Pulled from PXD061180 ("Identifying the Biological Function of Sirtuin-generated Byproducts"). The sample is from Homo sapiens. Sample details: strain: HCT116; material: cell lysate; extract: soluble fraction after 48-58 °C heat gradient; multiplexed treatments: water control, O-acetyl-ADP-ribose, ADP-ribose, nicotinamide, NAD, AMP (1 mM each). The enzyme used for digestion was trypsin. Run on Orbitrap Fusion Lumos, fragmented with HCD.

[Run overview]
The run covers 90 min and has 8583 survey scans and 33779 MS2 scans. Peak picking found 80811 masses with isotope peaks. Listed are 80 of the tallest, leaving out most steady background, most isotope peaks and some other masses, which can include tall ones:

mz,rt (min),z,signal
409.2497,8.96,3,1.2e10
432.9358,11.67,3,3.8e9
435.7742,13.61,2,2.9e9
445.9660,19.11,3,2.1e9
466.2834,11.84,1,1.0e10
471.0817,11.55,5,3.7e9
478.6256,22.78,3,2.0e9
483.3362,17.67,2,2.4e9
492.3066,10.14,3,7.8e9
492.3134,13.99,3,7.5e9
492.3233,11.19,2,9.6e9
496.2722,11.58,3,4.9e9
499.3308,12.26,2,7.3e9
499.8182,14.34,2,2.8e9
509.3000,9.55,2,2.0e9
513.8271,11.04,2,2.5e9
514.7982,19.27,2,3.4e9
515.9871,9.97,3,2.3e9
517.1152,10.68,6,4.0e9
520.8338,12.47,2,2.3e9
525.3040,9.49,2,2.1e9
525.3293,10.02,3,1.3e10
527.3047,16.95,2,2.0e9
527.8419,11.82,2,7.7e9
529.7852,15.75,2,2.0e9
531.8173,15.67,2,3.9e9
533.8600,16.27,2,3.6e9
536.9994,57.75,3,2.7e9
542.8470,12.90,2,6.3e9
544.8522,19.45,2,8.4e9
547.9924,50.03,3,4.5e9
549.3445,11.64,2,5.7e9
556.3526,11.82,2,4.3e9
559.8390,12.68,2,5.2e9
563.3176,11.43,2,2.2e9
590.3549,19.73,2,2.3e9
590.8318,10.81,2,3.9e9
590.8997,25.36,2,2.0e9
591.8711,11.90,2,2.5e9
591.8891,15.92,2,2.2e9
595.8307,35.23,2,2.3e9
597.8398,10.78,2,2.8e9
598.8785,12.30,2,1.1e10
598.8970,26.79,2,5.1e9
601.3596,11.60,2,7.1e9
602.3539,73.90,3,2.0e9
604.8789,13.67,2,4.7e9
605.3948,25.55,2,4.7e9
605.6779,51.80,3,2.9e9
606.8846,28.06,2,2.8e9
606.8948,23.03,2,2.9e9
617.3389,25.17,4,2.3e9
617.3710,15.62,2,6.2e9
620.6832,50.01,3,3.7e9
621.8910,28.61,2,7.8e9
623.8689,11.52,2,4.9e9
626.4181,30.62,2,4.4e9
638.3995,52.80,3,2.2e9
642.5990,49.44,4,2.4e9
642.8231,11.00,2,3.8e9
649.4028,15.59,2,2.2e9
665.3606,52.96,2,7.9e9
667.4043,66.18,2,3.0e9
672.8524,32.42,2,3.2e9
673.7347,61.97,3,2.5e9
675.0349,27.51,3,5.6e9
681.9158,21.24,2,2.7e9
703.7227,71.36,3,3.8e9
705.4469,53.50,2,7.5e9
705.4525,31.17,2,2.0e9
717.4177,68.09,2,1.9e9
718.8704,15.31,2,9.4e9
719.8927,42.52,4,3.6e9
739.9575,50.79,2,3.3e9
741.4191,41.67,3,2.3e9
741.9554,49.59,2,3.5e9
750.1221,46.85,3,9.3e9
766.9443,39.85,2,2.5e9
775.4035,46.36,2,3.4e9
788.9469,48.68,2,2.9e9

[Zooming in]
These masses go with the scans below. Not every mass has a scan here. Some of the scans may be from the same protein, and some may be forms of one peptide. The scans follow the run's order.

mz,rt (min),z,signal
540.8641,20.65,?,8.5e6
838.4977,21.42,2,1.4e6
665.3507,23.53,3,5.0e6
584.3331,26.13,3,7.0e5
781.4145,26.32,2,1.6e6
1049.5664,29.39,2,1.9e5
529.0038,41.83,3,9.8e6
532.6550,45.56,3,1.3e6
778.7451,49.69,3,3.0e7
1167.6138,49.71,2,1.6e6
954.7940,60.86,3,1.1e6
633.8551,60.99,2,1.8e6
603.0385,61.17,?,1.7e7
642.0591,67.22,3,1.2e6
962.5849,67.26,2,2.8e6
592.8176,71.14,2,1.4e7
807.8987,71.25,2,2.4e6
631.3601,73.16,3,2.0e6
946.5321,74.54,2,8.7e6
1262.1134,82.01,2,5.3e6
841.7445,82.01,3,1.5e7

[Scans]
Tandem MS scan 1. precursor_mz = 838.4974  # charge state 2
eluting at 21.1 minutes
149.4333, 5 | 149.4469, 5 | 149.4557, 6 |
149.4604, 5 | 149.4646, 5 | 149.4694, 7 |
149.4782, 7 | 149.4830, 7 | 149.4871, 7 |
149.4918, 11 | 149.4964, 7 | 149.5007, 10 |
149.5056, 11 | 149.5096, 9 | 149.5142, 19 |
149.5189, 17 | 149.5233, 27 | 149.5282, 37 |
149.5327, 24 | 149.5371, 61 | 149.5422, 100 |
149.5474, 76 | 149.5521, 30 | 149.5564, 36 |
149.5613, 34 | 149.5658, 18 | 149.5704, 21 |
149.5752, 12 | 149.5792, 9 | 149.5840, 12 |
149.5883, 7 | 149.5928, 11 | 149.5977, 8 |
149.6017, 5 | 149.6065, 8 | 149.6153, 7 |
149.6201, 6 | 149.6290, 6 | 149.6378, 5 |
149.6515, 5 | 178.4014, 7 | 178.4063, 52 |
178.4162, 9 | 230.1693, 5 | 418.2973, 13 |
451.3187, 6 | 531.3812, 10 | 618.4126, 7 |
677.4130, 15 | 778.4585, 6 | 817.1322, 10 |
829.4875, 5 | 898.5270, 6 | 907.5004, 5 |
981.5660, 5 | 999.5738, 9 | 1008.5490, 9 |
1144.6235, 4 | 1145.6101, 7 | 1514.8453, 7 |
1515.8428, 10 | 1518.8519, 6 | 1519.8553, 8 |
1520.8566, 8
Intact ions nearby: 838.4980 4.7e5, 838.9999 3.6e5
Fragment ions: 451.3187 -> y1 +K(+304.21); 778.4585 -> y4 +EPT; 907.5004 -> y5 +E; 1008.5490 -> y6 +T; 418.2973 -> b1 +(+304.21)-I; 898.5270 -> b5; 829.4875 -> parent-H2O 2+
Candidates, best first:
1) (+304.21)-IHLTEEPTK(+304.21) [leaning, 75%]
2) anything else [doubtful, 25%]
Source protein: Activity-dependent neuroprotector homeobox protein (ADNP, Q9H2P0), if the peptide is right

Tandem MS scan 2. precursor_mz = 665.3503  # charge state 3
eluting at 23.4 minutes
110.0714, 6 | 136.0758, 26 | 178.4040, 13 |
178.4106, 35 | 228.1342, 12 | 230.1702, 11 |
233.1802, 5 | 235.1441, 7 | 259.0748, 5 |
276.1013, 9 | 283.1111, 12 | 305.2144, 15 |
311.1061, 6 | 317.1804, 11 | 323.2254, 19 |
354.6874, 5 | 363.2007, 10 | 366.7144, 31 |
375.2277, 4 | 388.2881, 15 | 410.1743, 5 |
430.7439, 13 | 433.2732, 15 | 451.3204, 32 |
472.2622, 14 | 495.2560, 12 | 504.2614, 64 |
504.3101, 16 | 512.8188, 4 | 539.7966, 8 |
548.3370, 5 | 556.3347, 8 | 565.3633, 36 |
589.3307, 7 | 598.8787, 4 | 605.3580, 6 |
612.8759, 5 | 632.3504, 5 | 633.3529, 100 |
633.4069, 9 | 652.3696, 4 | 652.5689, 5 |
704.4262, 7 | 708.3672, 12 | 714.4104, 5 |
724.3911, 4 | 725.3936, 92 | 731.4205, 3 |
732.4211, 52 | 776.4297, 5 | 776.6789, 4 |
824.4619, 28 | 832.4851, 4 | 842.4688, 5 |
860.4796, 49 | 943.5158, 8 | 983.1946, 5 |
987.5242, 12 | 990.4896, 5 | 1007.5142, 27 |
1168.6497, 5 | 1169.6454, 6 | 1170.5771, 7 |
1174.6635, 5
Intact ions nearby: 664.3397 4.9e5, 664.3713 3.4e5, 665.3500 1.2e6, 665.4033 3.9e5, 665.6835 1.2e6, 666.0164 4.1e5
Fragment ions: 451.3204 -> y1 +K(+304.21); 565.3633 -> y2 +N; 725.3936 -> y3 +C(+57.02); 363.2007 -> y3 2+; 824.4619 -> y4 +V; 987.5242 -> y5 +Y; 433.2732 -> b1 +(+304.21)-Q; 504.3101 -> b2 +A; 633.3529 -> b3 +E; 732.4211 -> b4 +V; 860.4796 -> b5 +Q; 1007.5142 -> b6 +M(+15.99); 1170.5771 -> b7 +Y; 548.3370 -> y2-NH3; 708.3672 -> y3-NH3; 354.6874 -> y3-NH3 2+; 714.4104 -> b4-H2O; 842.4688 -> b5-H2O; 943.5158 -> b6-CH4SO; 990.4896 -> b6-NH3; 605.3580 -> a3; 704.4262 -> a4; 832.4851 -> a5; 228.1342 -> internal-VQ; 276.1013 -> internal-QM(+15.99); 283.1111 -> internal-M(+15.99)Y-CO; 311.1061 -> internal-M(+15.99)Y; 410.1743 -> internal-M(+15.99)YV; 136.0758 -> immonium Y; 305.2144 -> tag ion
Candidates, best first:
1) (+304.21)-QAEVQM(+15.99)YVC(+57.02)NK(+304.21) [confident, 99%]
Source protein: Procollagen galactosyltransferase 1 (COLGALT1, Q8NBJ5)

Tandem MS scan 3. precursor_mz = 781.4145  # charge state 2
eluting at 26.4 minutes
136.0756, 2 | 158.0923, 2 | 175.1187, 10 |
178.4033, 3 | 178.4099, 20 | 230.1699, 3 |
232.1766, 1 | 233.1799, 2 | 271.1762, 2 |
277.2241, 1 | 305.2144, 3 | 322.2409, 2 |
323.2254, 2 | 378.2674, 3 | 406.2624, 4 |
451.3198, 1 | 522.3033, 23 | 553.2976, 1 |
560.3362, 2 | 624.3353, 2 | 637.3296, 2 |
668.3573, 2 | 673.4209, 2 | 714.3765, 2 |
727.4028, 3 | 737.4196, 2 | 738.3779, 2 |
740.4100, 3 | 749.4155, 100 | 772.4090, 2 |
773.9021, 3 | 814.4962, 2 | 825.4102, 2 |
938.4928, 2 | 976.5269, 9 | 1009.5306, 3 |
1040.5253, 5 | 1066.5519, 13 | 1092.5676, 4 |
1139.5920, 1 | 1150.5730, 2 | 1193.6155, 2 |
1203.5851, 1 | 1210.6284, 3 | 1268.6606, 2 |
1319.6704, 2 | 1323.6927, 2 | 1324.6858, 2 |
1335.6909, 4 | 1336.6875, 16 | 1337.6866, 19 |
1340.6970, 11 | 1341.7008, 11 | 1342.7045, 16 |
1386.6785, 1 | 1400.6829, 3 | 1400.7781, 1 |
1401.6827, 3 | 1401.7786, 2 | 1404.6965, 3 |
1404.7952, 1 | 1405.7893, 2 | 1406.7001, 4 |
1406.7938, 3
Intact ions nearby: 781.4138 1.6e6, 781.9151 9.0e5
Fragment ions: 175.1187 -> y1 +R; 522.3033 -> y4 +YAL; 637.3296 -> y5 +D; 738.3779 -> y6 +T; 825.4102 -> y7 +S; 938.4928 -> y8 +L; 1009.5306 -> y9 +A; 406.2624 -> b1 +(+304.21)-T; 553.2976 -> b2 +M(+15.99); 624.3353 -> b3 +A; 737.4196 -> b4 +L; 1040.5253 -> b7 +STD; 1203.5851 -> b8 +Y; 158.0923 -> y1-NH3; 271.1762 -> y2-NH3; 1092.5676 -> y10-CH4SO; 560.3362 -> b3-CH4SO; 673.4209 -> b4-CH4SO; 976.5269 -> b7-CH4SO; 1139.5920 -> b8-CH4SO; 1210.6284 -> b9-CH4SO; 378.2674 -> a1; 749.4155 -> parent-CH4SO 2+; 772.4090 -> parent-H2O 2+; 136.0756 -> immonium Y; 305.2144 -> tag ion
Candidates, best first:
1) (+304.21)-TM(+15.99)ALSTDYALR [confident, 99%]
Source protein: Notchless protein homolog 1 (NLE1, Q9NVX2)

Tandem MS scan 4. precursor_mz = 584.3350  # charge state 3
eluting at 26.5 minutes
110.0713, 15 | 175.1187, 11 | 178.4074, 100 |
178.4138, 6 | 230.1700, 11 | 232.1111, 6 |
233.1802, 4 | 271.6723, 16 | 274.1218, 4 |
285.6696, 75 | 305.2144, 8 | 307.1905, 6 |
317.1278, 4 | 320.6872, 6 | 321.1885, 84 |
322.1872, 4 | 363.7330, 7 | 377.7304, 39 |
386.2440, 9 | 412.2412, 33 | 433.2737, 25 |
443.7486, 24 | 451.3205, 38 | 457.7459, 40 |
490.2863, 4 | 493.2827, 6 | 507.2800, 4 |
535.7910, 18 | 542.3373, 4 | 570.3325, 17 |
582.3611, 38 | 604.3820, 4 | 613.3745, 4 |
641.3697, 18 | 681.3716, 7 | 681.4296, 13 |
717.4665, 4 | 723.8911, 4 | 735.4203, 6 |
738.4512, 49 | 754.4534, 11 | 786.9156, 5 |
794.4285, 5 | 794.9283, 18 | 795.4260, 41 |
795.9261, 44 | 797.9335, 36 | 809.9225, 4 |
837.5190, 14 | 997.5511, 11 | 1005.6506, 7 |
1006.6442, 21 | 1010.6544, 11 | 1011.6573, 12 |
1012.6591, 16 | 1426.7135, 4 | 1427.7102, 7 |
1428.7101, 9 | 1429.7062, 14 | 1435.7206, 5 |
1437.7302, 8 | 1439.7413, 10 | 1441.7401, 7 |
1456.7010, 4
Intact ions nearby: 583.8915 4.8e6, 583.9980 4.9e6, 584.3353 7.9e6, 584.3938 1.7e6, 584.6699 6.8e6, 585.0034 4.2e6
Fragment ions: 451.3205 -> y1 +K(+304.21); 582.3611 -> y2 +M; 681.4296 -> y3 +V; 738.4512 -> y4 +G; 837.5190 -> y5 +V; 997.5511 -> y6 +C(+57.02); 433.2737 -> b1 +(+304.21)-Q; 570.3325 -> b2 +H; 285.6696 -> b2 2+; 641.3697 -> b3 +A; 321.1885 -> b3 2+; 754.4534 -> b4 +L; 377.7304 -> b4 2+; 457.7459 -> b5 2+ +C(+57.02); 507.2800 -> b6 2+ +V; 535.7910 -> b7 2+ +G; 542.3373 -> a2; 613.3745 -> a3; 274.1218 -> internal-LC(+57.02); 317.1278 -> internal-C(+57.02)VG; 322.1872 -> internal-HAL; 110.0713 -> immonium H; 305.2144 -> tag ion
Candidates, best first:
1) (+304.21)-QHALC(+57.02)VGVMK(+304.21) [confident, 99%]
Source protein: Malignant T-cell-amplified sequence 1 (MCTS1, Q9ULC4) (or a close relative)

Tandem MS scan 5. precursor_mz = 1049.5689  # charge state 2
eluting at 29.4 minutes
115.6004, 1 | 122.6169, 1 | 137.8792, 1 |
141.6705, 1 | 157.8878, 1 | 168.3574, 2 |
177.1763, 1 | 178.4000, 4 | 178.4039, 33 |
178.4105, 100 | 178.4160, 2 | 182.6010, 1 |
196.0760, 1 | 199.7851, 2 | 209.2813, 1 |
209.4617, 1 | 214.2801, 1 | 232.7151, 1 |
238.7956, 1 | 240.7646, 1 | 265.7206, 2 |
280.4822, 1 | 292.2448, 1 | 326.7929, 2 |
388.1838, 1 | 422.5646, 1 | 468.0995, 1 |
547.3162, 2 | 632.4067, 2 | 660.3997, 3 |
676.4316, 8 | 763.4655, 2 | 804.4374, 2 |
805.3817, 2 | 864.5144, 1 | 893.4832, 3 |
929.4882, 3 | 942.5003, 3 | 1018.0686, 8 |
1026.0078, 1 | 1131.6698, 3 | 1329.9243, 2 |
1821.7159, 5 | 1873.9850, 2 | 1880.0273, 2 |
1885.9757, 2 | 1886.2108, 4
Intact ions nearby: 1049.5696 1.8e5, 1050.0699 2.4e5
Fragment ions: 676.4316 -> y4; 763.4655 -> y5 +S; 864.5144 -> y6 +T; 1131.6698 -> y9 +PGL; 547.3162 -> b3 +(+304.21)-GAN; 660.3997 -> b4 +I; 632.4067 -> a4
Candidates, best first:
1) (+304.21)-GANIM(+15.99)C(+57.02)PGLTSPGAK(+304.21) [fairly confident, 90%]
Source protein: Malignant T-cell-amplified sequence 1 (MCTS1, Q9ULC4) (or a close relative)

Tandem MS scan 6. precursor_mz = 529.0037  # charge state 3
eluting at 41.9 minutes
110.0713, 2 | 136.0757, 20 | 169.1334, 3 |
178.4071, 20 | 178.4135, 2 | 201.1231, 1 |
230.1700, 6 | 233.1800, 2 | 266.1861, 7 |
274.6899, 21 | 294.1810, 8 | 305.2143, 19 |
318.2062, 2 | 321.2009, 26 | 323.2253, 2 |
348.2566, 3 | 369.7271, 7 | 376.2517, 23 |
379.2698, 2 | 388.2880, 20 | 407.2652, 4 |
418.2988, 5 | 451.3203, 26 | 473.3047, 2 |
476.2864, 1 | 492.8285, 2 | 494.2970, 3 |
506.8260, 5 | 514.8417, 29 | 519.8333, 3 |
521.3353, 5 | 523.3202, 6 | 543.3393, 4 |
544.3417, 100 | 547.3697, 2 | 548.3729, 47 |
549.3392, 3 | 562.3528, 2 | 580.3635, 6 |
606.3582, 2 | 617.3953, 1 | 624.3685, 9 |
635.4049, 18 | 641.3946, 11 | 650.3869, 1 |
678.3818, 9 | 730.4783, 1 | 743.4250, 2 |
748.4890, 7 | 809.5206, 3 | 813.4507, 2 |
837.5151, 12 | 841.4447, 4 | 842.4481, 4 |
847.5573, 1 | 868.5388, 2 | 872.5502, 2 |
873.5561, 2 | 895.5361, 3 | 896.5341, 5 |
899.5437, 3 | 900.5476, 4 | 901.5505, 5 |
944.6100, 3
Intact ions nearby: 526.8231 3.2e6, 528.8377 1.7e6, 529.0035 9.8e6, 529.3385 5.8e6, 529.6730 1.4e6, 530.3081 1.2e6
Fragment ions: 451.3203 -> y1 +K(+304.21); 548.3729 -> y2 +P; 274.6899 -> y2 2+; 635.4049 -> y3 +S; 318.2062 -> y3 2+; 748.4890 -> y4 +L; 847.5573 -> y5 +V; 944.6100 -> y6 +P; 521.3353 -> y7 2+ +P; 376.2517 -> b1 +(+304.21)-A; 473.3047 -> b2 +P; 544.3417 -> b3 +A; 641.3946 -> b4 +P; 837.5151 -> b6 +PV; 617.3953 -> y3-H2O; 730.4783 -> y4-H2O; 348.2566 -> a1; 809.5206 -> a6; 201.1231 -> internal-LS; 294.1810 -> internal-PPV; 407.2652 -> internal-PPVL; 494.2970 -> internal-PPVLS; 305.2143 -> tag ion
Candidates, best first:
1) (+304.21)-APAPPVLSPK(+304.21) [confident, 99%]
Source protein: EH domain-binding protein 1 (EHBP1, Q8NDI1)

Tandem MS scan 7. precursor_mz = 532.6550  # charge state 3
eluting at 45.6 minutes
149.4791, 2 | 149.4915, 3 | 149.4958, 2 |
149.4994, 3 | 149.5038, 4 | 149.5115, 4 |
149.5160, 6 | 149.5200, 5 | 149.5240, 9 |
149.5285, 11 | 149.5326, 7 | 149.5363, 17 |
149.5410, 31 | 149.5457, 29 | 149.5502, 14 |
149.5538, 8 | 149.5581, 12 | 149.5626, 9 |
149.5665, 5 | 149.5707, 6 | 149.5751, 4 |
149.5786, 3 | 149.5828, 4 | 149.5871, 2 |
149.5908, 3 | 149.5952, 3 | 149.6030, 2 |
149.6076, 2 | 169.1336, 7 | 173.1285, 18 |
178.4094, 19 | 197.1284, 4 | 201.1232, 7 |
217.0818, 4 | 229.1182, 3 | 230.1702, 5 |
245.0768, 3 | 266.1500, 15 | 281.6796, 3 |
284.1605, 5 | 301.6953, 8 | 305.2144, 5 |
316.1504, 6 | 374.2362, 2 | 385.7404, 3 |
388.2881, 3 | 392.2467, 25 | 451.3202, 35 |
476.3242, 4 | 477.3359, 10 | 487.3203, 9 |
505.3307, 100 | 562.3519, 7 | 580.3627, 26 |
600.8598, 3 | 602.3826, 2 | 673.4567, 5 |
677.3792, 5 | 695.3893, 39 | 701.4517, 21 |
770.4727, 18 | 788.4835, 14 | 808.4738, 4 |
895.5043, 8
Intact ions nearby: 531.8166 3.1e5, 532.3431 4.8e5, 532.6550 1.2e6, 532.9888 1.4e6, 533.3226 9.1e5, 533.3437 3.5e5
Fragment ions: 451.3202 -> y1 +K(+304.21); 580.3627 -> y2 +E; 695.3893 -> y3 +D; 808.4738 -> y4 +L; 895.5043 -> y5 +S; 392.2467 -> b1 +(+304.21)-S; 505.3307 -> b2 +I; 602.3826 -> b3 +P; 701.4517 -> b4 +V; 788.4835 -> b5 +S; 562.3519 -> y2-H2O; 281.6796 -> y2-H2O 2+; 677.3792 -> y3-H2O; 487.3203 -> b2-H2O; 770.4727 -> b5-H2O; 477.3359 -> a2; 673.4567 -> a4; 169.1336 -> internal-PV-CO; 173.1285 -> internal-SL-CO; 197.1284 -> internal-PV; 201.1232 -> internal-SL; 217.0818 -> internal-DE-CO; 229.1182 -> internal-LD; 245.0768 -> internal-DE; 266.1500 -> internal-PVS-H2O; 284.1605 -> internal-PVS; 316.1504 -> internal-SLD; 305.2144 -> tag ion
Candidates, best first:
1) (+304.21)-SIPVSLDEK(+304.21) [confident, 99%]
Source protein: DmX-like protein 1 (DMXL1, Q9Y485)

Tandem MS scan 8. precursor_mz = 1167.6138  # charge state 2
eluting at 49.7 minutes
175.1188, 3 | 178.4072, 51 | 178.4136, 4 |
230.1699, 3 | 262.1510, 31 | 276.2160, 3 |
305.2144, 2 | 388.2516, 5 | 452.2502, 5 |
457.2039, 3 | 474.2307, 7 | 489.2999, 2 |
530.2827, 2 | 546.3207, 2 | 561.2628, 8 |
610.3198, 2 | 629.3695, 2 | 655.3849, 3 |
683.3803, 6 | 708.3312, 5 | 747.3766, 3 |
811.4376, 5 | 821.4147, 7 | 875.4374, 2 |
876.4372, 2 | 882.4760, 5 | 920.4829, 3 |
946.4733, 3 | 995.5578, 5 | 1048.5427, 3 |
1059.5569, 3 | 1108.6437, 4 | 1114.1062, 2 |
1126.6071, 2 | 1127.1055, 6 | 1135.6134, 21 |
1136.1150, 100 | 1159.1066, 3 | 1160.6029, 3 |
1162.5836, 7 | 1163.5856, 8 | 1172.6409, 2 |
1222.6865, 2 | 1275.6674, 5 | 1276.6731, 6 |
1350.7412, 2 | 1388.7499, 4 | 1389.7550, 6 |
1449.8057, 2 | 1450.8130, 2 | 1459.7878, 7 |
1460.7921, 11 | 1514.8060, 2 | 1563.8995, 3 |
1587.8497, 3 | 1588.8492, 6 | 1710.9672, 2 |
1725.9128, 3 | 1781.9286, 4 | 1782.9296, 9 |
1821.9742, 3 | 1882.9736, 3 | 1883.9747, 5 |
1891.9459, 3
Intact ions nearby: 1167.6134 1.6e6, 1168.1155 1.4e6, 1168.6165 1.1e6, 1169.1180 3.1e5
Fragment ions: 175.1188 -> y1 +R; 262.1510 -> y2 +S; 474.2307 -> y4 +PD; 561.2628 -> y5 +S; 708.3312 -> y6 +F; 821.4147 -> y7 +L; 920.4829 -> y8 +V; 1048.5427 -> y9 +Q; 1162.5836 -> y10 +N; 1275.6674 -> y11 +I; 1388.7499 -> y12 +L; 1459.7878 -> y13 +A; 1587.8497 -> y14 +Q; 1781.9286 -> y16 +GH; 1882.9736 -> y17 +T; 452.2502 -> b1 +(+304.21)-M(+15.99); 610.3198 -> b3 +TG; 747.3766 -> b4 +H; 875.4374 -> b5 +Q; 946.4733 -> b6 +A; 1059.5569 -> b7 +L; 1172.6409 -> b8 +I; 457.2039 -> y4-NH3; 489.2999 -> b2-CH4SO; 546.3207 -> b3-CH4SO; 683.3803 -> b4-CH4SO; 811.4376 -> b5-CH4SO; 882.4760 -> b6-CH4SO; 995.5578 -> b7-CH4SO; 1108.6437 -> b8-CH4SO; 1222.6865 -> b9-CH4SO; 1350.7412 -> b10-CH4SO; 1449.8057 -> b11-CH4SO; 1135.6134 -> parent-CH4SO 2+; 1159.1066 -> parent-NH3 2+; 305.2144 -> tag ion; 876.4372 -> b5 13C; 1163.5856 -> y10 13C; 1276.6731 -> y11 13C; 1389.7550 -> y12 13C; 1450.8130 -> b11-CH4SO 13C; 1460.7921 -> y13 13C; 1883.9747 -> y17 13C
Candidates, best first:
1) (+304.21)-M(+15.99)TGHQALINQVLFSPDSR [confident, 99%]
Source protein: Notchless protein homolog 1 (NLE1, Q9NVX2)

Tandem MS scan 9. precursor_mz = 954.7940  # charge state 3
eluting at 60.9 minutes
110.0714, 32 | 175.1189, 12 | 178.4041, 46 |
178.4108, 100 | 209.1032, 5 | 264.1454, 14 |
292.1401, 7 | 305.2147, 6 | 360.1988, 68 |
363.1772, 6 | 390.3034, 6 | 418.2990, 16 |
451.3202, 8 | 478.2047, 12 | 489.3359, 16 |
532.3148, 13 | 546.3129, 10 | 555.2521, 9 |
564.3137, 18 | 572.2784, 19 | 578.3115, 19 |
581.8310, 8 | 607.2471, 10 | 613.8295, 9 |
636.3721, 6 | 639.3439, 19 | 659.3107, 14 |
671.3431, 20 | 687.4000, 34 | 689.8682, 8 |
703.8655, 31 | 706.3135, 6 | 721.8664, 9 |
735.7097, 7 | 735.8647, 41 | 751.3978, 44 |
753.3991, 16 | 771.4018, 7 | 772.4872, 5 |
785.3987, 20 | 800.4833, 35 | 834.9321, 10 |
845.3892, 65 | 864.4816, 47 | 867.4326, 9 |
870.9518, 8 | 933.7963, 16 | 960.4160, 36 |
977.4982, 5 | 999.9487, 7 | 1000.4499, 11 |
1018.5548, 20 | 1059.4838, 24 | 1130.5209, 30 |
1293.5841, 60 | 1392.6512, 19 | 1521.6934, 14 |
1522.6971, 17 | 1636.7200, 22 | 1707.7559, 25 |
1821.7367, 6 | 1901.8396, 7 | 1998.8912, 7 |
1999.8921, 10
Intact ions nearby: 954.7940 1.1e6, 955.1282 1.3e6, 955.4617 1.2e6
Fragment ions: 175.1189 -> y1 +R; 360.1988 -> y3 +GQ; 572.2784 -> y5 +PD; 659.3107 -> y6 +S; 845.3892 -> y7 +W; 960.4160 -> y8 +D; 1059.4838 -> y9 +V; 1130.5209 -> y10 +A; 1293.5841 -> y11 +Y; 1392.6512 -> y12 +V; 1521.6934 -> y13 +E; 1636.7200 -> y14 +D; 1707.7559 -> y15 +A; 1901.8396 -> y17 +GH; 1998.8912 -> y18 +P; 999.9487 -> y18 2+; 418.2990 -> b1 +(+304.21)-L; 489.3359 -> b2 +A; 636.3721 -> b3 +M(+15.99); 751.3978 -> b4 +D; 864.4816 -> b5 +L; 1018.5548 -> b7 +PG; 578.3115 -> b8 2+ +H; 613.8295 -> b9 2+ +A; 671.3431 -> b10 2+ +D; 735.8647 -> b11 2+ +E; 785.3987 -> b12 2+ +V; 555.2521 -> y5-NH3; 687.4000 -> b4-CH4SO; 800.4833 -> b5-CH4SO; 390.3034 -> a1; 209.1032 -> internal-HA; 292.1401 -> internal-PGH; 363.1772 -> internal-PGHA; 478.2047 -> internal-PGHAD; 607.2471 -> internal-PGHADE; 110.0714 -> immonium H; 305.2147 -> tag ion; 1000.4499 -> y18 2+ 13C; 1522.6971 -> y13 13C; 1999.8921 -> y18 13C
Candidates, best first:
1) (+304.21)-LAM(+15.99)DLPGHADEVYAVDWSPDGQR [confident, 99%]
Source protein: Notchless protein homolog 1 (NLE1, Q9NVX2)

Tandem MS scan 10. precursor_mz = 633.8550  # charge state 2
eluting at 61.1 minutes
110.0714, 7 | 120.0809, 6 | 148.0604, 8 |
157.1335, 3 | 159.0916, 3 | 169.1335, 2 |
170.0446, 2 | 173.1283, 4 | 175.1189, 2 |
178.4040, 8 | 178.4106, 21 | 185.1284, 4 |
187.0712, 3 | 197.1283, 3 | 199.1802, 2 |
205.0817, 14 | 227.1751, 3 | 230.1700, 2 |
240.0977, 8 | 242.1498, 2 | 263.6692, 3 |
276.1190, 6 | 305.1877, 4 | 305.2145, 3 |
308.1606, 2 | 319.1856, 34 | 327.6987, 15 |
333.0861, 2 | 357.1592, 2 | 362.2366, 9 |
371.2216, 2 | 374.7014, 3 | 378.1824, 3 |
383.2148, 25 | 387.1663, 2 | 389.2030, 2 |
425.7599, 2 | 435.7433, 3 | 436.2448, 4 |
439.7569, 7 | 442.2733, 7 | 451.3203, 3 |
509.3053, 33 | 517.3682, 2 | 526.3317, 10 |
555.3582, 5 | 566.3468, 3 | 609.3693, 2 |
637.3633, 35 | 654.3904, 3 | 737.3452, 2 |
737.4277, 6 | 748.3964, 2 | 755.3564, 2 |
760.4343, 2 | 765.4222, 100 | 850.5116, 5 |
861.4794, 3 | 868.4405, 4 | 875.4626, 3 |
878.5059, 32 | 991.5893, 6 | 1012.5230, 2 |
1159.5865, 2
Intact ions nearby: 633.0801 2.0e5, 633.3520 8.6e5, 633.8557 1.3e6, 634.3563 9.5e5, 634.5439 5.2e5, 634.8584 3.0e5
Fragment ions: 148.0604 -> y1 +E; 205.0817 -> y2 +G; 276.1190 -> y3 +A; 389.2030 -> y4 +L; 362.2366 -> b1 +(+304.21)-G; 509.3053 -> b2 +F; 637.3633 -> b3 +Q; 765.4222 -> b4 +Q; 878.5059 -> b5 +I; 991.5893 -> b6 +L; 187.0712 -> y2-H2O; 748.3964 -> b4-NH3; 861.4794 -> b5-NH3; 609.3693 -> a3; 737.4277 -> a4; 850.5116 -> a5; 157.1335 -> internal-LA-CO; 185.1284 -> internal-LA; 199.1802 -> internal-IL-CO; 227.1751 -> internal-IL; 242.1498 -> internal-QI; 120.0809 -> immonium F; 305.2145 -> tag ion
Candidates, best first:
1) (+304.21)-GFQQILAGE [confident, 99%]
Source protein: ATP synthase F(1) complex subunit beta, mitochondrial (ATP5F1B, P06576)

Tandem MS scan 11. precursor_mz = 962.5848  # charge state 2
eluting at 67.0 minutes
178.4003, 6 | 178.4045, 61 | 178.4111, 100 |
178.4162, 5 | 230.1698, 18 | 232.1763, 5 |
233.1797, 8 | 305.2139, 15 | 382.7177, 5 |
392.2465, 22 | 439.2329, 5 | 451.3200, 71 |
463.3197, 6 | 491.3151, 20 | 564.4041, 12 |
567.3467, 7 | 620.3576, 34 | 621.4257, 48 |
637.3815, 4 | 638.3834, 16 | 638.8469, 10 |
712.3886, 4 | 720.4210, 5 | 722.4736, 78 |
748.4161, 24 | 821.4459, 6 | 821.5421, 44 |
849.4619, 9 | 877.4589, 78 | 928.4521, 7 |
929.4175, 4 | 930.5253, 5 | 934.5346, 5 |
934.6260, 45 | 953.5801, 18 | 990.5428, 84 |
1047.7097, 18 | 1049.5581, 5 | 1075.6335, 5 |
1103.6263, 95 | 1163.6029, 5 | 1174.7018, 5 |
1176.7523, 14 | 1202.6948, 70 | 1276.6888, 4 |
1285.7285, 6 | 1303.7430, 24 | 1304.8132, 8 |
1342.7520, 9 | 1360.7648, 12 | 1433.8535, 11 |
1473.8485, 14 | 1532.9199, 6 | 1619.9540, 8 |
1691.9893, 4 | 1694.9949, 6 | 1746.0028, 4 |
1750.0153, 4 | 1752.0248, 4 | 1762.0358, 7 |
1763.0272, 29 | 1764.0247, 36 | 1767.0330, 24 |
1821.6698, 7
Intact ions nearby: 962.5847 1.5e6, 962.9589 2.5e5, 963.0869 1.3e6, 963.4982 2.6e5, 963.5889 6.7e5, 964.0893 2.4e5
Fragment ions: 451.3200 -> y1 +K(+304.21); 564.4041 -> y2 +I; 621.4257 -> y3 +G; 722.4736 -> y4 +T; 821.5421 -> y5 +V; 934.6260 -> y6 +L; 1047.7097 -> y7 +I; 1176.7523 -> y8 +E; 1304.8132 -> y9 +Q; 1433.8535 -> y10 +E; 1532.9199 -> y11 +V; 392.2465 -> b1 +(+304.21)-S; 491.3151 -> b2 +V; 620.3576 -> b3 +E; 748.4161 -> b4 +Q; 877.4589 -> b5 +E; 990.5428 -> b6 +I; 1103.6263 -> b7 +L; 1202.6948 -> b8 +V; 1303.7430 -> b9 +T; 1360.7648 -> b10 +G; 1473.8485 -> b11 +I; 1285.7285 -> b9-H2O; 1342.7520 -> b10-H2O; 463.3197 -> a2; 720.4210 -> a4; 849.4619 -> a5; 1075.6335 -> a7; 1174.7018 -> a8; 953.5801 -> parent-H2O 2+; 305.2139 -> tag ion
Candidates, best first:
1) (+304.21)-SVEQEILVTGIK(+304.21) [confident, 99%]
Source protein: ATP synthase F(1) complex subunit beta, mitochondrial (ATP5F1B, P06576)

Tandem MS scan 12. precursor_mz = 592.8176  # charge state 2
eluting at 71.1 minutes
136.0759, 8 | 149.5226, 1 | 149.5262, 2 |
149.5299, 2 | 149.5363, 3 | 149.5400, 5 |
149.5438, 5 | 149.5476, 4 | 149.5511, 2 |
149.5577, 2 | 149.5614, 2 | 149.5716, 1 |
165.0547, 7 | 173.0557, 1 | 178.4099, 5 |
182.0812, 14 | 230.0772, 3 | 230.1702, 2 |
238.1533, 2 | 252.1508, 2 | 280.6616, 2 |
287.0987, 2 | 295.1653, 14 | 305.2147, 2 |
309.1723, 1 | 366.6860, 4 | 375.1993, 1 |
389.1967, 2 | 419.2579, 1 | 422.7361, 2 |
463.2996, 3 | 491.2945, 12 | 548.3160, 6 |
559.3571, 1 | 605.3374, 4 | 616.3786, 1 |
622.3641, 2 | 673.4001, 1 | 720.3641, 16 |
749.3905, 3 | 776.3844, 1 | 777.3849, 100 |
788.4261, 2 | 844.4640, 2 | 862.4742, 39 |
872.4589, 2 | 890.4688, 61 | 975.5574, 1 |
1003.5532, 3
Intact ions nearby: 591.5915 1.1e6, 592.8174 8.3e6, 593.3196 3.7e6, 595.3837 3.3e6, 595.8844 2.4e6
Fragment ions: 182.0812 -> y1 +Y; 295.1653 -> y2 +L; 491.2945 -> b1 +(+304.21)-W; 548.3160 -> b2 +G; 605.3374 -> b3 +G; 720.3641 -> b4 +D; 777.3849 -> b5 +G; 890.4688 -> b6 +L; 1003.5532 -> b7 +L; 872.4589 -> b6-H2O; 463.2996 -> a1; 749.3905 -> a5; 862.4742 -> a6; 975.5574 -> a7; 173.0557 -> internal-GD; 230.0772 -> internal-GGD; 287.0987 -> internal-GGDG; 136.0759 -> immonium Y; 305.2147 -> tag ion
Candidates, best first:
1) (+304.21)-WGGDGLLY [confident, 99%]
Source protein: Notchless protein homolog 1 (NLE1, Q9NVX2)

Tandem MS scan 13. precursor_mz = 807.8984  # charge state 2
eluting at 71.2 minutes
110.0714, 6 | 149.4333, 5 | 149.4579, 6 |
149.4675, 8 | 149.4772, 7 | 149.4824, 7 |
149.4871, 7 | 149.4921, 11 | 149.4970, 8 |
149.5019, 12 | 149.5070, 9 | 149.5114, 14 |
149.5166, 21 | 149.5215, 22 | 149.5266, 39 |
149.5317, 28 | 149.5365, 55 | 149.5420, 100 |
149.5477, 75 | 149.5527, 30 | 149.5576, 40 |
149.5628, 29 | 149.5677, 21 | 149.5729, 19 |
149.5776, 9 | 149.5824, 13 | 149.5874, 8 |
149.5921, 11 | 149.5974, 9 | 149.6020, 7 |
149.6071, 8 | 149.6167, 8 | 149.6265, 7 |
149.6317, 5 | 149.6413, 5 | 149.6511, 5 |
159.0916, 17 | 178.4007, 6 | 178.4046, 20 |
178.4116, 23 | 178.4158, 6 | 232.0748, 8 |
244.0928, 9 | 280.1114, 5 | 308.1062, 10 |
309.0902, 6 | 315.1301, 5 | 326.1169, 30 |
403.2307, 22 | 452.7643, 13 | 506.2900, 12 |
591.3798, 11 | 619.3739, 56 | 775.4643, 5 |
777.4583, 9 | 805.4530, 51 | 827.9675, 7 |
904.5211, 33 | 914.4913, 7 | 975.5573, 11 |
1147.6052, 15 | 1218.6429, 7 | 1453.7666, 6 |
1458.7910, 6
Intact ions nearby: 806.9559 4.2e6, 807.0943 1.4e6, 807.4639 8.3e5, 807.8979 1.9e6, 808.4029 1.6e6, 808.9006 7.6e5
Fragment ions: 326.1169 -> y2 +C(+57.02)F; 506.2900 -> b2 +(+304.21)-SN; 619.3739 -> b3 +I; 805.4530 -> b4 +W; 904.5211 -> b5 +V; 975.5573 -> b6 +A; 1147.6052 -> b8 +GD; 1218.6429 -> b9 +A; 308.1062 -> y2-H2O; 591.3798 -> a3; 777.4583 -> a4; 244.0928 -> internal-AGD; 315.1301 -> internal-AGDA; 159.0916 -> immonium W
Candidates, best first:
1) (+304.21)-SNIWVAGDAAC(+57.02)F [confident, 99%]
Source protein: Apoptosis-inducing factor 1, mitochondrial (AIFM1, O95831)

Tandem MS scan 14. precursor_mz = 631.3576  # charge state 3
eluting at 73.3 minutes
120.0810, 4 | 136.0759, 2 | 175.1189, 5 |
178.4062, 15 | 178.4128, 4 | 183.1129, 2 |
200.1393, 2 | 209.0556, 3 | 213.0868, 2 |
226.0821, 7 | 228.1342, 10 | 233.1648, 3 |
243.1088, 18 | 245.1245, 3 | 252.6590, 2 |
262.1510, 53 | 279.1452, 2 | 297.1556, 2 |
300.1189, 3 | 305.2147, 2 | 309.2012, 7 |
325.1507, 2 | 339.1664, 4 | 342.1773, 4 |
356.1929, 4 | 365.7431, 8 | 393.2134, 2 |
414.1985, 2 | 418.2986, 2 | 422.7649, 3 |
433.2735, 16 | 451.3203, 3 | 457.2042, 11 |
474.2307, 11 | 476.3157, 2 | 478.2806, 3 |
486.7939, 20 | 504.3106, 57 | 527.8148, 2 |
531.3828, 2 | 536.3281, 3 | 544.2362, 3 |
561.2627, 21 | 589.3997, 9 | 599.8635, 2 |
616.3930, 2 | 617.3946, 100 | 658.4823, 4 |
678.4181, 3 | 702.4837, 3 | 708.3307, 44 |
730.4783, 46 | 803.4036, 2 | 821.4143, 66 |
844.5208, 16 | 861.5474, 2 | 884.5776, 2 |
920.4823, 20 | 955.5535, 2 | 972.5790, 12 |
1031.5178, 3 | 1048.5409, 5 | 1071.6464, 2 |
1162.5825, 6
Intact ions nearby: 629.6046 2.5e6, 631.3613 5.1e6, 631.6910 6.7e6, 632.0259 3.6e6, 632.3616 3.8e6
Compared with scan 8, this peptide measures about 442.16 Da lighter. Recurring here: that scan's y2, y4, y5, y6, y7, y8, y9 and y10. Shifted by that mass: scan 8's b5 to 433.2735 (b1 here), b6 to 504.3106 (b2 here), b7 to 617.3946 (b3 here), b8 to 730.4783 (b4 here).
Fragment ions: 175.1189 -> y1 +R; 262.1510 -> y2 +S; 474.2307 -> y4 +PD; 561.2627 -> y5 +S; 708.3307 -> y6 +F; 821.4143 -> y7 +L; 920.4823 -> y8 +V; 1048.5409 -> y9 +Q; 1162.5825 -> y10 +N; 433.2735 -> b1 +(+304.21)-Q; 504.3106 -> b2 +A; 617.3946 -> b3 +L; 730.4783 -> b4 +I; 844.5208 -> b5 +N; 972.5790 -> b6 +Q; 1071.6464 -> b7 +V; 245.1245 -> y2-NH3; 457.2042 -> y4-NH3; 544.2362 -> y5-NH3; 803.4036 -> y7-H2O; 1031.5178 -> y9-NH3; 955.5535 -> b6-NH3; 476.3157 -> a2; 589.3997 -> a3; 702.4837 -> a4; 200.1393 -> internal-IN-CO; 213.0868 -> internal-PD; 228.1342 -> internal-IN; 243.1088 -> internal-NQ; 300.1189 -> internal-SPD; 342.1773 -> internal-NQV; 356.1929 -> internal-INQ; 120.0810 -> immonium F; 305.2147 -> tag ion
Candidates, best first:
1) (+304.21)-QALINQVLFSPDSR [confident, 99%]
Source protein: Notchless protein homolog 1 (NLE1, Q9NVX2)

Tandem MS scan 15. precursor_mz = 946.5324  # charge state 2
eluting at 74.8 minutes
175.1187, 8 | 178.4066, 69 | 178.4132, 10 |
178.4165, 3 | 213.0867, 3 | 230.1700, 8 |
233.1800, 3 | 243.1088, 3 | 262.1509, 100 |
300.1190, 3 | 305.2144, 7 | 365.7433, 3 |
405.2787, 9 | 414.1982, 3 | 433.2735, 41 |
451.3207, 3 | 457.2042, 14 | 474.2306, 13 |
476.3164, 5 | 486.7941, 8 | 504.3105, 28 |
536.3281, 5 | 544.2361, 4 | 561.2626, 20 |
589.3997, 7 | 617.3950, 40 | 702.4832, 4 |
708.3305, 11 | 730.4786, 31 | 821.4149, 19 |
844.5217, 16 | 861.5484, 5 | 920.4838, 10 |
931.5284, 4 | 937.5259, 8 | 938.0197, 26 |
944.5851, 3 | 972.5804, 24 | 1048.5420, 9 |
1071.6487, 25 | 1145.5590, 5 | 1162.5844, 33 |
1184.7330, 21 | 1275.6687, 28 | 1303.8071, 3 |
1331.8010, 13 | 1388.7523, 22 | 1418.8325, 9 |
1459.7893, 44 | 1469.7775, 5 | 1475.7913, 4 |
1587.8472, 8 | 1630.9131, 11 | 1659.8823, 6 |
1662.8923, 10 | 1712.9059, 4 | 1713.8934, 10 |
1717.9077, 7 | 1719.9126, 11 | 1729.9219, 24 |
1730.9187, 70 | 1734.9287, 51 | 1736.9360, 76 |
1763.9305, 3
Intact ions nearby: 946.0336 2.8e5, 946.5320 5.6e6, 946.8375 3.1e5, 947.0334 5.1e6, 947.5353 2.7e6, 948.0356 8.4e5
The same neutral mass as scan 14, at another charge, but 2 min later. Recurring here: scan 14's y2, y4, y5, y6, y7, y8, y9 and y10.
Fragment ions: 175.1187 -> y1 +R; 262.1509 -> y2 +S; 474.2306 -> y4 +PD; 561.2626 -> y5 +S; 708.3305 -> y6 +F; 821.4149 -> y7 +L; 920.4838 -> y8 +V; 1048.5420 -> y9 +Q; 1162.5844 -> y10 +N; 1275.6687 -> y11 +I; 1388.7523 -> y12 +L; 1459.7893 -> y13 +A; 433.2735 -> b1 +(+304.21)-Q; 504.3105 -> b2 +A; 617.3950 -> b3 +L; 730.4786 -> b4 +I; 844.5217 -> b5 +N; 972.5804 -> b6 +Q; 1071.6487 -> b7 +V; 1184.7330 -> b8 +L; 1331.8010 -> b9 +F; 1418.8325 -> b10 +S; 1630.9131 -> b12 +PD; 457.2042 -> y4-NH3; 544.2361 -> y5-NH3; 1145.5590 -> y10-NH3; 405.2787 -> a1; 476.3164 -> a2; 589.3997 -> a3; 702.4832 -> a4; 944.5851 -> a6; 1303.8071 -> a9; 937.5259 -> parent-H2O 2+; 938.0197 -> parent-NH3 2+; 213.0867 -> internal-PD; 243.1088 -> internal-NQ; 300.1190 -> internal-SPD; 305.2144 -> tag ion
Candidates, best first:
1) (+304.21)-QALINQVLFSPDSR [confident, 99%]
Source protein: Notchless protein homolog 1 (NLE1, Q9NVX2)

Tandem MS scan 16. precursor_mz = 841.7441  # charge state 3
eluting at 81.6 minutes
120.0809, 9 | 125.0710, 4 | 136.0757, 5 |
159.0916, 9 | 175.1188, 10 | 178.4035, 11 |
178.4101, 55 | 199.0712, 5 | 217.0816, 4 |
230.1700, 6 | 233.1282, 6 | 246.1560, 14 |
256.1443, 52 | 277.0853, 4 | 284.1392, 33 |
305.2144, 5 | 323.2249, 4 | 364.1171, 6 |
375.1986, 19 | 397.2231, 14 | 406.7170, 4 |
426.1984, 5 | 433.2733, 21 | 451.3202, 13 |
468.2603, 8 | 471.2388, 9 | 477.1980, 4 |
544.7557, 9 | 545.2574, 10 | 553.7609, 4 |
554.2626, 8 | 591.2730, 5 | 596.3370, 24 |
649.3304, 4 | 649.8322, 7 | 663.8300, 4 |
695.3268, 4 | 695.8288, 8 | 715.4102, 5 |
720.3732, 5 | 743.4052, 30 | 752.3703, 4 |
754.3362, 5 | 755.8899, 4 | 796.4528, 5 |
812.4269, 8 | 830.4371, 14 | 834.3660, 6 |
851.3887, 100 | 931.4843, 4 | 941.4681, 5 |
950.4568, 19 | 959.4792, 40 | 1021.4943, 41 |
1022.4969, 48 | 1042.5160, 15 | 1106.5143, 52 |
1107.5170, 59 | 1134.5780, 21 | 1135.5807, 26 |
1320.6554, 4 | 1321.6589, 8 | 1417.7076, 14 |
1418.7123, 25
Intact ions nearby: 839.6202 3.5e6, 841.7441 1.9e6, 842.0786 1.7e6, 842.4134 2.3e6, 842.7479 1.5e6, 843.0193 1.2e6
Fragment ions: 175.1188 -> y1 +R; 246.1560 -> y2 +A; 375.1986 -> y3 +E; 591.2730 -> y5 +TD; 754.3362 -> y6 +Y; 851.3887 -> y7 +P; 426.1984 -> y7 2+; 950.4568 -> y8 +V; 1021.4943 -> y9 +A; 1134.5780 -> y10 +L; 1320.6554 -> y11 +W; 1417.7076 -> y12 +P; 433.2733 -> b1 +(+304.21)-Q; 596.3370 -> b2 +Y; 743.4052 -> b3 +F; 830.4371 -> b4 +S; 959.4792 -> b5 +E; 1106.5143 -> b6 +M(+15.99); 834.3660 -> y7-NH3; 812.4269 -> b4-H2O; 941.4681 -> b5-H2O; 1042.5160 -> b6-CH4SO; 715.4102 -> a3; 931.4843 -> a5; 199.0712 -> internal-SE-H2O; 217.0816 -> internal-SE; 256.1443 -> internal-PW-CO; 277.0853 -> internal-EM(+15.99); 284.1392 -> internal-PW; 364.1171 -> internal-SEM(+15.99); 397.2231 -> internal-PWL; 468.2603 -> internal-PWLA; 477.1980 -> internal-PYTD; 120.0809 -> immonium F; 136.0757 -> immonium Y; 159.0916 -> immonium W; 305.2144 -> tag ion; 1022.4969 -> y9 13C; 1107.5170 -> b6 13C; 1135.5807 -> y10 13C
Candidates, best first:
1) (+304.21)-QYFSEM(+15.99)PWLAVPYTDEAR [confident, 99%]
Source protein: Nucleoredoxin (NXN, Q6DKJ4)

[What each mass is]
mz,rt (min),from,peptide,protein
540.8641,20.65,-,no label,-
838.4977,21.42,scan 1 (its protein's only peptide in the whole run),(+304.21)-IHLTEEPTK(+304.21) (uncertain),"ADNP, if the peptide is right (rests on one peptide)"
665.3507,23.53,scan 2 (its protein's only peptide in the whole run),(+304.21)-QAEVQM(+15.99)YVC(+57.02)NK(+304.21),COLGALT1 (rests on one peptide)
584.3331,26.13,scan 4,(+304.21)-QHALC(+57.02)VGVMK(+304.21),MCTS1 (or a close relative)
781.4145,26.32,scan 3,(+304.21)-TM(+15.99)ALSTDYALR,NLE1
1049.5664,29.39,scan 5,(+304.21)-GANIM(+15.99)C(+57.02)PGLTSPGAK(+304.21),MCTS1 (or a close relative)
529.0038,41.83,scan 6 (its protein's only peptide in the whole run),(+304.21)-APAPPVLSPK(+304.21),EHBP1 (rests on one peptide)
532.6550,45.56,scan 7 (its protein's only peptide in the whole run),(+304.21)-SIPVSLDEK(+304.21),DMXL1 (rests on one peptide)
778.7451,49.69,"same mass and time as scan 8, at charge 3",(+304.21)-M(+15.99)TGHQALINQVLFSPDSR,NLE1
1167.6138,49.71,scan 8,(+304.21)-M(+15.99)TGHQALINQVLFSPDSR,NLE1
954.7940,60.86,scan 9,(+304.21)-LAM(+15.99)DLPGHADEVYAVDWSPDGQR,NLE1
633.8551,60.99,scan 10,(+304.21)-GFQQILAGE,ATP5F1B
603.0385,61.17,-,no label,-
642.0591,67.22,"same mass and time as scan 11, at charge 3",(+304.21)-SVEQEILVTGIK(+304.21),ATP5F1B
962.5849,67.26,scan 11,(+304.21)-SVEQEILVTGIK(+304.21),ATP5F1B
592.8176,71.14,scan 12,(+304.21)-WGGDGLLY,NLE1
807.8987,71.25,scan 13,(+304.21)-SNIWVAGDAAC(+57.02)F,AIFM1
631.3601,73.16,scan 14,(+304.21)-QALINQVLFSPDSR,NLE1
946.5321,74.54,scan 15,(+304.21)-QALINQVLFSPDSR,NLE1
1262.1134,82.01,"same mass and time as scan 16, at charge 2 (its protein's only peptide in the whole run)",(+304.21)-QYFSEM(+15.99)PWLAVPYTDEAR,NXN (rests on one peptide)
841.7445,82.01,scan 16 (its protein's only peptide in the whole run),(+304.21)-QYFSEM(+15.99)PWLAVPYTDEAR,NXN (rests on one peptide)

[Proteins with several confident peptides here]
- Scans 3, 8, 9, 12, 14 and 15: 5 peptides of Notchless protein homolog 1 (NLE1, Q9NVX2). These scans cover residues 254-261, 292-302, 368-385 and 448-470 of its 485 residues.
- Scans 4 and 5: 2 peptides of Malignant T-cell-amplified sequence 1 (MCTS1, Q9ULC4). These scans cover residues 108-122 and 140-149 of its 181 residues. Each could also come from a close relative.
- Scans 10 and 11: 2 peptides of ATP synthase F(1) complex subunit beta, mitochondrial (ATP5F1B, P06576). These scans cover residues 177-188 and 490-498 of its 529 residues.